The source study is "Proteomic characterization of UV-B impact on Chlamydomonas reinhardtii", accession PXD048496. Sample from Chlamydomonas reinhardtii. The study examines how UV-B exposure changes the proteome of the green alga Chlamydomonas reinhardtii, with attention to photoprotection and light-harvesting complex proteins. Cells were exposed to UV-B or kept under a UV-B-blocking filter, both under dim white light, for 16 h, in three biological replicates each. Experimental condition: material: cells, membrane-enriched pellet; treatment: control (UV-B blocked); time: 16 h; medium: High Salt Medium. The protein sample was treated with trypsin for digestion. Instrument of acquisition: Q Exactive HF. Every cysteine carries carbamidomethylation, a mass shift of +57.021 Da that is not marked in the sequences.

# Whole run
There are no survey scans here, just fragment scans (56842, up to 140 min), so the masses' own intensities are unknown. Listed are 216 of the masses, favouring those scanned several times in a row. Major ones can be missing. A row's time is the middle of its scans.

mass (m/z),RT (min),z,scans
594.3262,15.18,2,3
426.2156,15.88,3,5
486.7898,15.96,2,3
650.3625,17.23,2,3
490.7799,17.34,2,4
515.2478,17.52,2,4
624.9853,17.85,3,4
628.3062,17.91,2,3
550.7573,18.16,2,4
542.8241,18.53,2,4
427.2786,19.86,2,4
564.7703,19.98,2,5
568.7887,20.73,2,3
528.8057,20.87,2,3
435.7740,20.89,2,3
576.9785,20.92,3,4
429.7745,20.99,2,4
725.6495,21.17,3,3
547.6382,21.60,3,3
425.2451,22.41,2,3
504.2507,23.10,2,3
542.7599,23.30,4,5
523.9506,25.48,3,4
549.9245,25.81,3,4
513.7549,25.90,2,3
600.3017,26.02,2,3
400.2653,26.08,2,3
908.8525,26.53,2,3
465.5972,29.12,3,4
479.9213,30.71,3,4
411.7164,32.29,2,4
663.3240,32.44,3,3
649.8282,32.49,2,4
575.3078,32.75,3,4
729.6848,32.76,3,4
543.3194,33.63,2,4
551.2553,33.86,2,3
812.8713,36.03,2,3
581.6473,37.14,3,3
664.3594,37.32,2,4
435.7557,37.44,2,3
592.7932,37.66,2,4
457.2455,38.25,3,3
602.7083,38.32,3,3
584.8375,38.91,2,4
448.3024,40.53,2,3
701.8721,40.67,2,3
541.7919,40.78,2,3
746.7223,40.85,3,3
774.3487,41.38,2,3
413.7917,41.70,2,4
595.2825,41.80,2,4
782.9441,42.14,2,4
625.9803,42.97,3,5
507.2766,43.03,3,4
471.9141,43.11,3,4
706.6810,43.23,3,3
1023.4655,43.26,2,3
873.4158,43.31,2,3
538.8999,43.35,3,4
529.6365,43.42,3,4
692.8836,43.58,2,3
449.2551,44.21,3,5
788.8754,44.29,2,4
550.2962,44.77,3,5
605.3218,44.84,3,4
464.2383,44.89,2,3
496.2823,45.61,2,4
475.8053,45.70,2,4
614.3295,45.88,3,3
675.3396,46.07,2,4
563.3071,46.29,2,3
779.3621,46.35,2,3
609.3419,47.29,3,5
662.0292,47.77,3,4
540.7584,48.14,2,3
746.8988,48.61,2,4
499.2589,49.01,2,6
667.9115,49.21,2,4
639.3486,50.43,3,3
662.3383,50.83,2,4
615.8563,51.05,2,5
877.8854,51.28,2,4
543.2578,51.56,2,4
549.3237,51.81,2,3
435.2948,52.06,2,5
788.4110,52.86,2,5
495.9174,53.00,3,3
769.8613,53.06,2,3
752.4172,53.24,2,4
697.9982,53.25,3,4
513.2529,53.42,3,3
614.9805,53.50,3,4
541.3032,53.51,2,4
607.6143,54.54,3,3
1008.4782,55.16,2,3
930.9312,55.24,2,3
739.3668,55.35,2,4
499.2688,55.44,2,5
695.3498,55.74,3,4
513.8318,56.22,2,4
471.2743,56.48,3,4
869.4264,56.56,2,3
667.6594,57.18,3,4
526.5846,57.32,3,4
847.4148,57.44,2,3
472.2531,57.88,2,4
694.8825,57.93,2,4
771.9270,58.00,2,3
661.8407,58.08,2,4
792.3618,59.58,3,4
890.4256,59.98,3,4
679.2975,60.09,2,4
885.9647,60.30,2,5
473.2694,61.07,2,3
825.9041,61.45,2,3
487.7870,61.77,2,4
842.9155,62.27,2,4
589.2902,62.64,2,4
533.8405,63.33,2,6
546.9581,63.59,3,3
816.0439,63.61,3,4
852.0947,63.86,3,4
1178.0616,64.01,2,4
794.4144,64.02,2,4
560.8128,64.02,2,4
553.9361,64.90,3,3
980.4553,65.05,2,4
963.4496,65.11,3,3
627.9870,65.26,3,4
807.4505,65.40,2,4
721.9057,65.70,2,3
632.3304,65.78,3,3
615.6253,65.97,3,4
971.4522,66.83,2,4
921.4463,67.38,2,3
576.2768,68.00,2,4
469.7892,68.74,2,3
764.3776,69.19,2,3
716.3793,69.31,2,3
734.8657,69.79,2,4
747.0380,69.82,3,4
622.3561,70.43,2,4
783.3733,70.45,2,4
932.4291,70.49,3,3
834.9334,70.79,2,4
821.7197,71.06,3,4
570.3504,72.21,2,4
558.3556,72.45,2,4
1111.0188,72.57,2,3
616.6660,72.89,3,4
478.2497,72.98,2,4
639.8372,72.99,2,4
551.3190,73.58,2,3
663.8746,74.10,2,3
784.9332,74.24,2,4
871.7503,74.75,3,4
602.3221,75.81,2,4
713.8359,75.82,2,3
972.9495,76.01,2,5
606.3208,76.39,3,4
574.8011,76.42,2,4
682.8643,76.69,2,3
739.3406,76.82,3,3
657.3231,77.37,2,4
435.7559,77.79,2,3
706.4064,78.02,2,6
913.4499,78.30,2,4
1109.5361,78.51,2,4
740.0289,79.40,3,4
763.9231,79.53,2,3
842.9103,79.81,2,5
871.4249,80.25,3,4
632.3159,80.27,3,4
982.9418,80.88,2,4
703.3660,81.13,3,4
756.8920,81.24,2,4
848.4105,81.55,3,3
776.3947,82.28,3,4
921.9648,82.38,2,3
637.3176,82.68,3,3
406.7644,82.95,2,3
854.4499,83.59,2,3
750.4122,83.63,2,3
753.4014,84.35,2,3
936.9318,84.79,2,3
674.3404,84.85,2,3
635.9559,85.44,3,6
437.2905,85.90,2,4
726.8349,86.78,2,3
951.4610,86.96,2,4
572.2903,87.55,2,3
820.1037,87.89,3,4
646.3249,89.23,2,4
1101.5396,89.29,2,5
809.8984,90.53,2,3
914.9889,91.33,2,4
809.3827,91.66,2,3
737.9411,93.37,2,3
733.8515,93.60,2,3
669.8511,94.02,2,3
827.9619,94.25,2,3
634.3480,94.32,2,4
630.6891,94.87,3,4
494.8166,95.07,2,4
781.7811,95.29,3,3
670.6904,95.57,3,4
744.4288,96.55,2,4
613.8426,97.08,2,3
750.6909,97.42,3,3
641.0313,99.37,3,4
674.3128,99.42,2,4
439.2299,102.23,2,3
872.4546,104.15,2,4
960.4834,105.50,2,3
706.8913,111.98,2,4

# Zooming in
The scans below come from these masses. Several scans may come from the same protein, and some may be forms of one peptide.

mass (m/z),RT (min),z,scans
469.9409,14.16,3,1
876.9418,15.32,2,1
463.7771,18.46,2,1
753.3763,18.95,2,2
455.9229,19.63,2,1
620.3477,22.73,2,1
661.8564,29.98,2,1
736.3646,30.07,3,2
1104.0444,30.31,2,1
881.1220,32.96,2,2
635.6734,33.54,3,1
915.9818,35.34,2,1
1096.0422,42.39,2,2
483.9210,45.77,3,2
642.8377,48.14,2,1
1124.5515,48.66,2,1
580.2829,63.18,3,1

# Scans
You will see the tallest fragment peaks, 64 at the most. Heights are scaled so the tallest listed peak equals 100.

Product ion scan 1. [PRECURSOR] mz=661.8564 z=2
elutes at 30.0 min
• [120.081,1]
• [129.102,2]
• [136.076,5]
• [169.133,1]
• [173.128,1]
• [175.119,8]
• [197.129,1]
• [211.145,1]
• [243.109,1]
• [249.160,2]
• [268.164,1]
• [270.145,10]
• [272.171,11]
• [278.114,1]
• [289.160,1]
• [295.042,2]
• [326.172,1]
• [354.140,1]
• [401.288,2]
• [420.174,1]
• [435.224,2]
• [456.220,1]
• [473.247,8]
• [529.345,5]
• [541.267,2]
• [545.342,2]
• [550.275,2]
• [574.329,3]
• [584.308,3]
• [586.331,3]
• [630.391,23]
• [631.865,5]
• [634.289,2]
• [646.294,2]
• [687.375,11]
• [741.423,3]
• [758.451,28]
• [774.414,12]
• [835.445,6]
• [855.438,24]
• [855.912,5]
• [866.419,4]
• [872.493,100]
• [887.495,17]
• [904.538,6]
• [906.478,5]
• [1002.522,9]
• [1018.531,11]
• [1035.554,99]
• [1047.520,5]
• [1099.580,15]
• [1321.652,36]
Assigned peaks:
* 136.076 = Y immonium
* 175.119 = y1
* 243.109 = internal NQ
* 270.145 = b3-H2O
* 278.114 = internal YN
* 401.288 = y3
* 529.345 = y4
* 630.391 = y5
* 741.423 = y6-NH3
* 758.451 = y6
* 872.493 = y7
* 1018.531 = y8-NH3
* 1035.554 = y8
Top candidate: SSLYNQTQLLR
Certainty: high, 99%
Could also be: none

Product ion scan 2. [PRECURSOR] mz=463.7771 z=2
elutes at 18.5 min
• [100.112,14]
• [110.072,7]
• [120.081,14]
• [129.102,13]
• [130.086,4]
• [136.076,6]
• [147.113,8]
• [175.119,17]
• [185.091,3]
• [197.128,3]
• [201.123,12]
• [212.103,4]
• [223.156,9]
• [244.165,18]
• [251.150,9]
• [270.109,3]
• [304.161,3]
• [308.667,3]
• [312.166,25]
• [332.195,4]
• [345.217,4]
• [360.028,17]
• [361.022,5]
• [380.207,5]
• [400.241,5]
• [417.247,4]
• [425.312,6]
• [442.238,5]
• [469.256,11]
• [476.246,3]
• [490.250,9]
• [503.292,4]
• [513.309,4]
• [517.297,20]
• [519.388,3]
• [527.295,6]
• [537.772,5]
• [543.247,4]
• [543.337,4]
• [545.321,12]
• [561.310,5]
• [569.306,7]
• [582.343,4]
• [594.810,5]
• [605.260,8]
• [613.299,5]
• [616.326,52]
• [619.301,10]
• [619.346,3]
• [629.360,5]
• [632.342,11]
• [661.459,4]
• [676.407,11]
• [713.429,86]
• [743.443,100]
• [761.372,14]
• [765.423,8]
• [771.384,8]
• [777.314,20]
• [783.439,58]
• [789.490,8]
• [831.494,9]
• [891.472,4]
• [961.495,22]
Assigned peaks:
* 110.072 = H immonium
* 120.081 = F immonium
* 129.102 = y1-H2O
* 130.086 = y1-NH3
* 147.113 = y1
* 223.156 = a2
* 244.165 = y2
* 251.150 = b2
* 345.217 = y3
* 380.207 = b3-H2O
* 469.256 = b4
* 582.343 = b5
* 676.407 = y6
* 789.490 = y7
Top candidate: HLFAITPK
Certainty: fairly high, 90%
Could also be: none

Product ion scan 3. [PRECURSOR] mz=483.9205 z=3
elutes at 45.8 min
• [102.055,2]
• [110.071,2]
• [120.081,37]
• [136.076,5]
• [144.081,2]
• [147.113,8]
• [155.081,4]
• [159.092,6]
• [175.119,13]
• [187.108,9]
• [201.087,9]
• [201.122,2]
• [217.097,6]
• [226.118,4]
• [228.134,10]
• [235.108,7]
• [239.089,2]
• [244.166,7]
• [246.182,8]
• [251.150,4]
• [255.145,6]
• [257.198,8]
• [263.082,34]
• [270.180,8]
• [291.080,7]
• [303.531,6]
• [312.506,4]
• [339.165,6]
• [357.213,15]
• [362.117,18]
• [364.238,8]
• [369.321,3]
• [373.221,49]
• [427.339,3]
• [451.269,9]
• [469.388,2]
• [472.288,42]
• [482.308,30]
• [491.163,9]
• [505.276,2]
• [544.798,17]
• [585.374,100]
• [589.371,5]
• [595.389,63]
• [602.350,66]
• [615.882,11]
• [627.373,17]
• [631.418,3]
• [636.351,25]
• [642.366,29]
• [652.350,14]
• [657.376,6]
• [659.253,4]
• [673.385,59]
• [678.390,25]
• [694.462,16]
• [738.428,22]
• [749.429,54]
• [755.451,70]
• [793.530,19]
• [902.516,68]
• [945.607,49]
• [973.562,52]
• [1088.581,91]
Assigned peaks:
* 120.081 = F immonium
* 147.113 = y1
* 235.108 = a2
* 244.166 = y2
* 544.798 = y9^2
* 642.366 = y5
* 738.428 = y6-NH3
* 755.451 = y6
* 902.516 = y7
* 973.562 = y8
* 1088.581 = y9
Top candidate: FDVDAFINRQPK
Certainty: high, 99%
Could also be: none

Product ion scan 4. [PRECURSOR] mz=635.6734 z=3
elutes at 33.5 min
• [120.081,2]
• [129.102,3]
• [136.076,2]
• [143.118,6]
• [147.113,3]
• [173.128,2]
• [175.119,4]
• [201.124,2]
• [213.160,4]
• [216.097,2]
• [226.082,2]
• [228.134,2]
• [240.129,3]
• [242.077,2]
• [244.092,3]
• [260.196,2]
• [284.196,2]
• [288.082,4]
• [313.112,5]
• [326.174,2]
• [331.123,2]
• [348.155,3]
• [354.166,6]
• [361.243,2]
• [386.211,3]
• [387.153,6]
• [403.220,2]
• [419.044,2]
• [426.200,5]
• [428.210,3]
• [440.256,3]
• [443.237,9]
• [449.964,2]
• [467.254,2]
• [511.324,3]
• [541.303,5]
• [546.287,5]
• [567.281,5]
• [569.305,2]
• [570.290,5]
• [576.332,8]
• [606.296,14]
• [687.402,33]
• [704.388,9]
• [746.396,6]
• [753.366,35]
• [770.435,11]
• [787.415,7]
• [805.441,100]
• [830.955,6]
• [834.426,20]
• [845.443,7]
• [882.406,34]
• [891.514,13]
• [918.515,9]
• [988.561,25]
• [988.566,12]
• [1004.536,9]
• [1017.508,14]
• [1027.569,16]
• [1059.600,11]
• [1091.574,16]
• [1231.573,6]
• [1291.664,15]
Assigned peaks:
* 129.102 = y1-H2O
* 143.118 = a2
* 147.113 = y1
* 260.196 = y2
* 546.287 = y10^2
* 687.402 = y6
* 746.396 = y14^2
* 770.435 = y7-CH4SO
* 834.426 = y7
* 1004.536 = y9
* 1027.569 = y10-CH4SO
* 1091.574 = y10
* 1291.664 = y12
Top candidate: AVNESISLSGIM[+15.9949]PSDKIK
Certainty: fairly high, 90%
Could also be: none

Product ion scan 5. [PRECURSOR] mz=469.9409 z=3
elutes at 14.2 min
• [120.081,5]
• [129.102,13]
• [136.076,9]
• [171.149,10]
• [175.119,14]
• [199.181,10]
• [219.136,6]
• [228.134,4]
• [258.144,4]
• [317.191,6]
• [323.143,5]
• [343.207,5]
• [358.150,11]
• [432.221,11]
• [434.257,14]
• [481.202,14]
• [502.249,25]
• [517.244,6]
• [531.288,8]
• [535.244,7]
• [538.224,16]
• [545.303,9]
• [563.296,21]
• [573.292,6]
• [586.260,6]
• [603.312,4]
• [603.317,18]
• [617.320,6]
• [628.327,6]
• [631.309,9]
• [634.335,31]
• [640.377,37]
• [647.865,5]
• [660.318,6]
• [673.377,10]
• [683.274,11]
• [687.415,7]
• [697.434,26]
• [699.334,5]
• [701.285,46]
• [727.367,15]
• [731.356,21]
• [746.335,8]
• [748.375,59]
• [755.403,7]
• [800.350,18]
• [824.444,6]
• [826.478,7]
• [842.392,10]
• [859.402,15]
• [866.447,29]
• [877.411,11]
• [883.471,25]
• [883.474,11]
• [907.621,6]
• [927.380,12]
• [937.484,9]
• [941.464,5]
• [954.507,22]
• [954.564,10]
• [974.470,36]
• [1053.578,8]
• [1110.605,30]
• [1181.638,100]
Assigned peaks:
* 175.119 = y1
* 199.181 = a2
* 228.134 = internal AGV
* 343.207 = y3
* 647.865 = y13^2
* 866.447 = y8-NH3
* 883.474 = y8
* 937.484 = y9-NH3
* 954.507 = y9
* 1053.578 = y10
* 1110.605 = y11
* 1181.638 = y12
Top candidate: LLAGVAPSAERPAR
Certainty: high, 99%
Could also be: none
Another precursor seems to contribute: VVYGHLDDPENAEMKR (4+, m/z 468.98): y3 434.257, y4 563.296, y5 634.335, y6 748.375, y8 974.470

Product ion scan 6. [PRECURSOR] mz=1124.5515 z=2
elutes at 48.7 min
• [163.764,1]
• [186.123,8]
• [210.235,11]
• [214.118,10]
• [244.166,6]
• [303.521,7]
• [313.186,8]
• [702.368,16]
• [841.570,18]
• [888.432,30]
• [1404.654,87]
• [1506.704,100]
Assigned peaks:
* 186.123 = a2
* 214.118 = b2
* 244.166 = y2
* 313.186 = b3
* 702.368 = y7
* 888.432 = y9
* 1404.654 = y14
Top candidate: NVVESTLTSLNSDGEAATSQPK
Certainty: fairly high, 90%
Could also be: none

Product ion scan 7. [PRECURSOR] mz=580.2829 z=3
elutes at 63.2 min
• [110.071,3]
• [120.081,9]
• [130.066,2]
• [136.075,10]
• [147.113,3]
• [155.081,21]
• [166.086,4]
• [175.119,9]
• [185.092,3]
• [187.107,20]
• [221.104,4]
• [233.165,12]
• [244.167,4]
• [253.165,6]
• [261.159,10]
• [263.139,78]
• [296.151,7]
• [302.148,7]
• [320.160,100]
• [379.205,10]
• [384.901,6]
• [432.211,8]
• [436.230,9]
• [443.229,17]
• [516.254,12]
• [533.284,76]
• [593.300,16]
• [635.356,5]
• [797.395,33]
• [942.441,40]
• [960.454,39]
Assigned peaks:
* 110.071 = H immonium
* 120.081 = F immonium
* 136.075 = Y immonium
* 175.119 = y1
* 187.107 = a2
* 436.230 = y3
* 516.254 = y4-NH3
* 533.284 = y4
* 593.300 = b5
* 797.395 = y6
* 942.441 = b7
* 960.454 = y7
Top candidate: DVLQHWYYTPFNR
Certainty: high, 99%
Could also be: none

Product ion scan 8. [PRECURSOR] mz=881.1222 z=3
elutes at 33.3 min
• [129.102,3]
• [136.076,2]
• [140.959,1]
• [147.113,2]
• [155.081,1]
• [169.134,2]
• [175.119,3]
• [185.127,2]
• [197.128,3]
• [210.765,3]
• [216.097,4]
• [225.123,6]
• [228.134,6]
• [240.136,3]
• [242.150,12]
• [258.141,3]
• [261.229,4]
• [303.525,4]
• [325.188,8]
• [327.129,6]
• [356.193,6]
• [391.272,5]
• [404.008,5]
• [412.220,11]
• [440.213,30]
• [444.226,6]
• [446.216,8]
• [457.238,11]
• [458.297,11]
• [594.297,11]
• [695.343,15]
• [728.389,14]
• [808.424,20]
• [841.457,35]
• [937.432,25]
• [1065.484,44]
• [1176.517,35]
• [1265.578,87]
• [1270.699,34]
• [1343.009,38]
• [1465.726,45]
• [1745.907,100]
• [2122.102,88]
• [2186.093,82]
Assigned peaks:
* 129.102 = y1-H2O
* 147.113 = y1
* 225.123 = b2-NH3
* 242.150 = b2
* 258.141 = y2-NH3
* 325.188 = internal PVQ
* 327.129 = internal DPN
* 356.193 = b3
* 412.220 = internal NTPV
* 440.213 = b4-NH3
* 457.238 = b4
* 594.297 = y5
* 695.343 = y6
* 808.424 = y7
* 1270.699 = y12-CH4SO
* 1745.907 = y16
Top candidate: LQNTPVQDPNISSPDKVLTTAM[+15.9949]QK
Certainty: fairly high, 90%
Could also be: none

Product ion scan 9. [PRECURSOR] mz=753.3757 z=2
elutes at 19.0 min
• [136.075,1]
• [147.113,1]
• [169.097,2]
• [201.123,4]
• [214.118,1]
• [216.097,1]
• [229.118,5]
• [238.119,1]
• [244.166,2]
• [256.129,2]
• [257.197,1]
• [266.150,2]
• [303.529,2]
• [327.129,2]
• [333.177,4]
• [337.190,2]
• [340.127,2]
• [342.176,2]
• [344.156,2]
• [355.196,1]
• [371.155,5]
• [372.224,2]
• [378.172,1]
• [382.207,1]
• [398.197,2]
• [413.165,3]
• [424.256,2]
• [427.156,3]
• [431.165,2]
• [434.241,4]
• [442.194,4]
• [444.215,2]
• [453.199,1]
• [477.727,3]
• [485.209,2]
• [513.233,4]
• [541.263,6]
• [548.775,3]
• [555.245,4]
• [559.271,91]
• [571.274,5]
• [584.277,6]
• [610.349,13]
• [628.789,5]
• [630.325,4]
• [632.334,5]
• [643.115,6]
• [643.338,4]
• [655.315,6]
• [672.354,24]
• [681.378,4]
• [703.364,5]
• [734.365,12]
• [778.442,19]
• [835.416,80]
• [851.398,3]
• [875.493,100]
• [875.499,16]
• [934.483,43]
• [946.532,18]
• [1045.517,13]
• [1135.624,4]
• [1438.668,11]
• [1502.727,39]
Assigned peaks:
* 136.075 = Y immonium
* 147.113 = y1
* 201.123 = a2
* 216.097 = internal TN
* 229.118 = b2
* 333.177 = y3
* 342.176 = internal NQV
* 344.156 = internal TNQ
* 413.165 = internal PEGE
* 541.263 = y5-H2O
* 555.245 = b5-NH3
* 559.271 = y5
* 672.354 = y6
* 835.416 = y7
* 934.483 = y8
* 1045.517 = y9-NH3
Top candidate: VETNQVYLPEGEK
Certainty: high, 99%
Could also be: none

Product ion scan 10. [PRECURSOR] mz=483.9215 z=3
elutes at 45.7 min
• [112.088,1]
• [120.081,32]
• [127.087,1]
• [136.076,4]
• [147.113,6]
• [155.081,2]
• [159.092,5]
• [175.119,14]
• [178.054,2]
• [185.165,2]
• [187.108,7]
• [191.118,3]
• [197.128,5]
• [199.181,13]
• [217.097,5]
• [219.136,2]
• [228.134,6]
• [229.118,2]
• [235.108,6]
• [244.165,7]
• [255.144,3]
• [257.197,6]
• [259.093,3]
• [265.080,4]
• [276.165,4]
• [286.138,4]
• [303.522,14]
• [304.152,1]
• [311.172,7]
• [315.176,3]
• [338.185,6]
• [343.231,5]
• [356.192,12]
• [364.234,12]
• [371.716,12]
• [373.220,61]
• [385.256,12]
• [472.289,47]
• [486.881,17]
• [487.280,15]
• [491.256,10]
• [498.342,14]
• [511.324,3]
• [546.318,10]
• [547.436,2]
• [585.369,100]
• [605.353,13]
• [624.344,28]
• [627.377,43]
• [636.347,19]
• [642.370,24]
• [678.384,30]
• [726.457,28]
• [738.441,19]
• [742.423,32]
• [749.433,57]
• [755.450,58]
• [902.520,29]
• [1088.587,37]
Same precursor as scan 3 and at about the same time. Recurring here: that scan's y1, y2, y5, y6, y7 and y9.
Assigned peaks:
* 112.088 = R-NH3 immonium
* 120.081 = F immonium
* 147.113 = y1
* 235.108 = a2
* 244.165 = y2
* 286.138 = internal VDA
* 487.280 = y8^2
* 642.370 = y5
* 755.450 = y6
* 902.520 = y7
* 1088.587 = y9
Top candidate: FDVDAFINRQPK
Certainty: high, 99%
Could also be: none
Another precursor seems to contribute: ILHSINALLVPTR (3+, m/z 482.96): y1 175.119, y2 276.165, b3 364.234, y3 373.220, y4 472.289, y5 585.369, b7 749.433

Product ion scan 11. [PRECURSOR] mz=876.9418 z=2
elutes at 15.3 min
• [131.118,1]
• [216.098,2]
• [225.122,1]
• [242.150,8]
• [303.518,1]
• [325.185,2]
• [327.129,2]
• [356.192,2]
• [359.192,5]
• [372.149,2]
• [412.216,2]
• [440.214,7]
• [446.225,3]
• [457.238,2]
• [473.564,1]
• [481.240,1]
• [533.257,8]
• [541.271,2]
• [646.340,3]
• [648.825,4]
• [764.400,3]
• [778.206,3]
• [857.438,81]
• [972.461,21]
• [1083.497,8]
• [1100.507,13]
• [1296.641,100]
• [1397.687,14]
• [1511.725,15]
Compared with scan 8, the neutral mass is about 888.48 Da lighter. Recurring here: scan 8's b2, b3 and b4. Moved by the same mass: that scan's y16 to 857.438 (y8 here).
Assigned peaks:
* 216.098 = internal NT
* 225.122 = b2-NH3
* 242.150 = b2
* 325.185 = internal PVQ
* 327.129 = internal DPN
* 356.192 = b3
* 359.192 = y3
* 412.216 = internal NTPV
* 440.214 = b4-NH3
* 446.225 = y4
* 457.238 = b4
* 533.257 = y5
* 646.340 = y6
* 648.825 = y12^2
* 764.400 = b7-NH3
* 857.438 = y8
* 972.461 = y9
* 1083.497 = y10-NH3
* 1296.641 = y12
* 1397.687 = y13
* 1511.725 = y14
Top candidate: LQNTPVQDPNISSPDK
Certainty: high, 99%
Could also be: none

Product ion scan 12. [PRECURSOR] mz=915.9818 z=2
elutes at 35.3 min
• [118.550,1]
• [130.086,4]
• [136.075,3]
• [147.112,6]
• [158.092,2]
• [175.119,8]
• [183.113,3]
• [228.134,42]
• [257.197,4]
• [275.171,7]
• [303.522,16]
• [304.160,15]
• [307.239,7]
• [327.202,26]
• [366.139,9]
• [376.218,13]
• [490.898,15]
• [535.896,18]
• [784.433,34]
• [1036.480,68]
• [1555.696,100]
Assigned peaks:
* 130.086 = y1-NH3
* 147.112 = y1
* 228.134 = b2
* 275.171 = y2
* 327.202 = b3
* 376.218 = y3
* 1036.480 = y9
Top candidate: LNVINQLTNNETTTQK
Certainty: fairly high, 90%
Could also be: none

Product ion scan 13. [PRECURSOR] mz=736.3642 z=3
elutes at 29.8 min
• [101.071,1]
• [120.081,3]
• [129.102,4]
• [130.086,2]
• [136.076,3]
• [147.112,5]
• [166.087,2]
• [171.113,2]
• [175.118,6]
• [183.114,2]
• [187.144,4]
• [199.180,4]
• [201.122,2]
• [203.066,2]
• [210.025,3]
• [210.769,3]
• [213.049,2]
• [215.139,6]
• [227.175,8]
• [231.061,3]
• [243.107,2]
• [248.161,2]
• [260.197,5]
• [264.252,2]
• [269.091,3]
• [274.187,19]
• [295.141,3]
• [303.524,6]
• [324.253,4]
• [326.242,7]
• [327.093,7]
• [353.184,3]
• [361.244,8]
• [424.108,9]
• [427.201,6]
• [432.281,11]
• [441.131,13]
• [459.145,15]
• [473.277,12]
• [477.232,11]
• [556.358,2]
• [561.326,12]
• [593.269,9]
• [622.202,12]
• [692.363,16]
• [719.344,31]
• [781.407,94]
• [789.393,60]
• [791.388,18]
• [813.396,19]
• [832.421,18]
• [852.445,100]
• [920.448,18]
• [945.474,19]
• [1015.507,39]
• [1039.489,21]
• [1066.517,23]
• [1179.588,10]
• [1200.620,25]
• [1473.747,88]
Assigned peaks:
* 101.071 = Q immonium
* 120.081 = F immonium
* 129.102 = y1-H2O
* 130.086 = y1-NH3
* 147.112 = y1
* 199.180 = a2
* 227.175 = b2
* 248.161 = y2
* 326.242 = b3
* 473.277 = b4
* 477.232 = y4
* 1066.517 = y9
Top candidate: ILVM[+15.9949]PSNQQNFNNTLDNTK
Certainty: fairly high, 90%
Could also be: none

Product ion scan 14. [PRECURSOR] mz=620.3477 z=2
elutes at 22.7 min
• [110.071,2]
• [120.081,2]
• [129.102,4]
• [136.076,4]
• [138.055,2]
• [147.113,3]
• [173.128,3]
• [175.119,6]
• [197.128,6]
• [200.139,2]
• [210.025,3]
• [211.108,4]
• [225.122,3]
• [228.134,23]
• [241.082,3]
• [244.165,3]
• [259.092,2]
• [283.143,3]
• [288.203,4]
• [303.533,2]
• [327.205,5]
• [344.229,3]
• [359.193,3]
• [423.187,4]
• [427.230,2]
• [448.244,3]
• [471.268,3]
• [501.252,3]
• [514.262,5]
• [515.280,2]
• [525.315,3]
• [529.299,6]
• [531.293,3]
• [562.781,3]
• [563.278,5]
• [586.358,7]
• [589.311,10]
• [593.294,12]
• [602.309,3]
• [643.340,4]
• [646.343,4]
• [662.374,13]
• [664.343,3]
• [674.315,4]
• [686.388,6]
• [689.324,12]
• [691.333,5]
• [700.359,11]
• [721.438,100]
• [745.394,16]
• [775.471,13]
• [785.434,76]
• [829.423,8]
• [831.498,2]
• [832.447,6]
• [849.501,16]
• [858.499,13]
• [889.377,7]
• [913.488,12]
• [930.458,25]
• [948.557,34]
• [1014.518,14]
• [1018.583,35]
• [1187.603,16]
Assigned peaks:
* 175.119 = y1
* 200.139 = a2
* 211.108 = b2-NH3
* 228.134 = b2
* 327.205 = b3
* 525.315 = y5-CH4SO
* 589.311 = y5
* 721.438 = y7-CH4SO
* 785.434 = y7
* 913.488 = y8
* 948.557 = y9-CH4SO
Top candidate: INVQPVGIM[+15.9949]PR
Certainty: high, 99%
Could also be: none

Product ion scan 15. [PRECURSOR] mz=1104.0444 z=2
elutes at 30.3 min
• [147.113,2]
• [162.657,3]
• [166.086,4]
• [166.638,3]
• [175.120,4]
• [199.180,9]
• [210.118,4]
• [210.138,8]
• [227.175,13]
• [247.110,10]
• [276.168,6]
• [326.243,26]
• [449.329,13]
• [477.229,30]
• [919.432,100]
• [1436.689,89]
The same neutral mass as scan 13, at another charge and at about the same time. Recurring here: scan 13's b2, b3, y1 and y4.
Assigned peaks:
* 147.113 = y1
* 199.180 = a2
* 227.175 = b2
* 247.110 = internal VM[+15.9949]
* 326.243 = b3
* 477.229 = y4
* 1436.689 = y12
Top candidate: ILVM[+15.9949]PSNQQNFNNTLDNTK
Certainty: fairly high, 90%
Could also be: none

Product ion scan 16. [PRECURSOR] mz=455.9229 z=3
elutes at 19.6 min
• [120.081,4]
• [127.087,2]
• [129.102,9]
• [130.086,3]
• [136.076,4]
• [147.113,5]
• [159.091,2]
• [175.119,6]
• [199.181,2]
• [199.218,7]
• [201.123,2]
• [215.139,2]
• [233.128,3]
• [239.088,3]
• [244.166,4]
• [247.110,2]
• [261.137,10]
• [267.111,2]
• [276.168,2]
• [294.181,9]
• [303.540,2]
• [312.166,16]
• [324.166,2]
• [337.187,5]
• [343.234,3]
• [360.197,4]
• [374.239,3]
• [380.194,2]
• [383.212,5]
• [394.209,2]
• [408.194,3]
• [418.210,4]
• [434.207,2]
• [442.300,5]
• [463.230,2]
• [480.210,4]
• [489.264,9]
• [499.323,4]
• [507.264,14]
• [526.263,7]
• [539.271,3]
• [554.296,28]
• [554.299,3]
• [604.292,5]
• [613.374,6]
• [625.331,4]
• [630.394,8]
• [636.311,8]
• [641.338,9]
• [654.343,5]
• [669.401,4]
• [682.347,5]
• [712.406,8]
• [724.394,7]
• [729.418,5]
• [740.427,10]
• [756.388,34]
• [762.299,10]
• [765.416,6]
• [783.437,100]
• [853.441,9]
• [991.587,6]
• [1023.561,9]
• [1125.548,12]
Assigned peaks:
* 120.081 = F immonium
* 129.102 = y1-H2O
* 130.086 = y1-NH3
* 136.076 = Y immonium
* 147.113 = y1
* 276.168 = y2-H2O
* 294.181 = y2
* 343.234 = b3
* 442.300 = b4
* 499.323 = b5
* 554.296 = y4
* 625.331 = y5
* 724.394 = b7-NH3
Top candidate: KLTVGNQAPYFK
Certainty: high, 99%
Could also be: none

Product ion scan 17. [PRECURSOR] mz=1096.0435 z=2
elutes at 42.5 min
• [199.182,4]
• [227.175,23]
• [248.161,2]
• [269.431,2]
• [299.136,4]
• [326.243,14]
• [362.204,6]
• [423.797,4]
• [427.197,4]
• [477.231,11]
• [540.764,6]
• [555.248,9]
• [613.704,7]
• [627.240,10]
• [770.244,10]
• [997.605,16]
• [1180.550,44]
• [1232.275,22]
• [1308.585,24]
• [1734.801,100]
Relative to scan 13, this peptide measures about 16.00 Da lighter. Recurring here: scan 13's b2, b3, y2 and y4.
Assigned peaks:
* 199.182 = a2
* 227.175 = b2
* 248.161 = y2
* 299.136 = internal PSN
* 326.243 = b3
* 362.204 = y3
* 477.231 = y4
* 555.248 = internal PSNQQ
* 1180.550 = y10
* 1734.801 = y15
Top candidate: ILVMPSNQQNFNNTLDNTK
Certainty: fairly high, 90%
Could also be: none

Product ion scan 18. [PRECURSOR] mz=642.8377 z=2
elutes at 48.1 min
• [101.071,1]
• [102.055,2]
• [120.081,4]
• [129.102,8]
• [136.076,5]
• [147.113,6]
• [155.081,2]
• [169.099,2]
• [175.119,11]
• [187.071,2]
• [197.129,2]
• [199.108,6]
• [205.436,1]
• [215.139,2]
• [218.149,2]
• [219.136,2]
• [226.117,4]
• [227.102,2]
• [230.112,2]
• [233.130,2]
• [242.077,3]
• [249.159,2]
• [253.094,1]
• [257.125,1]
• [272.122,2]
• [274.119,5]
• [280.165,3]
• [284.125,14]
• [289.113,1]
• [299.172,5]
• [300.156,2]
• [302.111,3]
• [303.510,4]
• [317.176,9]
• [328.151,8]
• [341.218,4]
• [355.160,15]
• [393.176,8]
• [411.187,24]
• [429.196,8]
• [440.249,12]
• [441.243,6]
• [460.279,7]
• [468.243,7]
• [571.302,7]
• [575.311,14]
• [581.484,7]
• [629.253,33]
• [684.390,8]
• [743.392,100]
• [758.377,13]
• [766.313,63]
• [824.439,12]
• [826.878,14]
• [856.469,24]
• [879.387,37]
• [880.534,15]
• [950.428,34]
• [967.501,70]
Assigned peaks:
* 102.055 = E immonium
* 129.102 = y1-H2O
* 147.113 = y1
* 199.108 = b2
* 284.125 = internal PAD
* 300.156 = a3
* 328.151 = b3
* 355.160 = internal PADA
* 411.187 = b4-H2O
* 429.196 = b4
* 460.279 = y4
* 468.243 = internal PADAL
* 575.311 = y5
* 743.392 = y7
* 856.469 = y8
Top candidate: [+27.9949]-VAETLPADALEK
Certainty: fairly high, 90%
Could also be: none

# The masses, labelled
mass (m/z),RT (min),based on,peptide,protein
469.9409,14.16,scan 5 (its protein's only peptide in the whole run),LLAGVAPSAERPAR,S-adenosylmethionine-dependent methyltransferase domain-containing protein (A0A2K3DFD6) (rests on one peptide)
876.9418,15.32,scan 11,LQNTPVQDPNISSPDK,ycf78
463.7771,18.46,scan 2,HLFAITPK,ycf78
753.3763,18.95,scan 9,VETNQVYLPEGEK,ycf78
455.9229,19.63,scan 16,KLTVGNQAPYFK,ycf78
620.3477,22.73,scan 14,INVQPVGIM[+15.9949]PR,ycf78
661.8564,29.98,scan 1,SSLYNQTQLLR,ycf78
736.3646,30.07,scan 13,ILVM[+15.9949]PSNQQNFNNTLDNTK,ycf78
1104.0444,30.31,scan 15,ILVM[+15.9949]PSNQQNFNNTLDNTK,ycf78
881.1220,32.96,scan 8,LQNTPVQDPNISSPDKVLTTAM[+15.9949]QK,ycf78
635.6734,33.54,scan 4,AVNESISLSGIM[+15.9949]PSDKIK,ycf78
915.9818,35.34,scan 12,LNVINQLTNNETTTQK,ycf78
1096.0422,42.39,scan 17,ILVMPSNQQNFNNTLDNTK,ycf78
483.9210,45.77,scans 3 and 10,FDVDAFINRQPK,ycf78
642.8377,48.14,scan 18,[+27.9949]-VAETLPADALEK,NAD(P)H dehydrogenase (quinone) (A8I0H0)
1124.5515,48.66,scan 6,NVVESTLTSLNSDGEAATSQPK,ycf78
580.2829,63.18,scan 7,DVLQHWYYTPFNR,ycf78

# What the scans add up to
- Scans 1, 2, 3, 4, 6, 7, 8, 9, 10, 11, 12, 13, 14, 15, 16 and 17: 13 peptides of Uncharacterized membrane protein ycf78 (ycf78, P36495). These scans cover residues 707-718, 756-774, 827-839, 844-855, 921-928, 1022-1043, 1112-1153, 1175-1190, 1215-1225, 1554-1566 and 1942-1952 of its 1995 residues.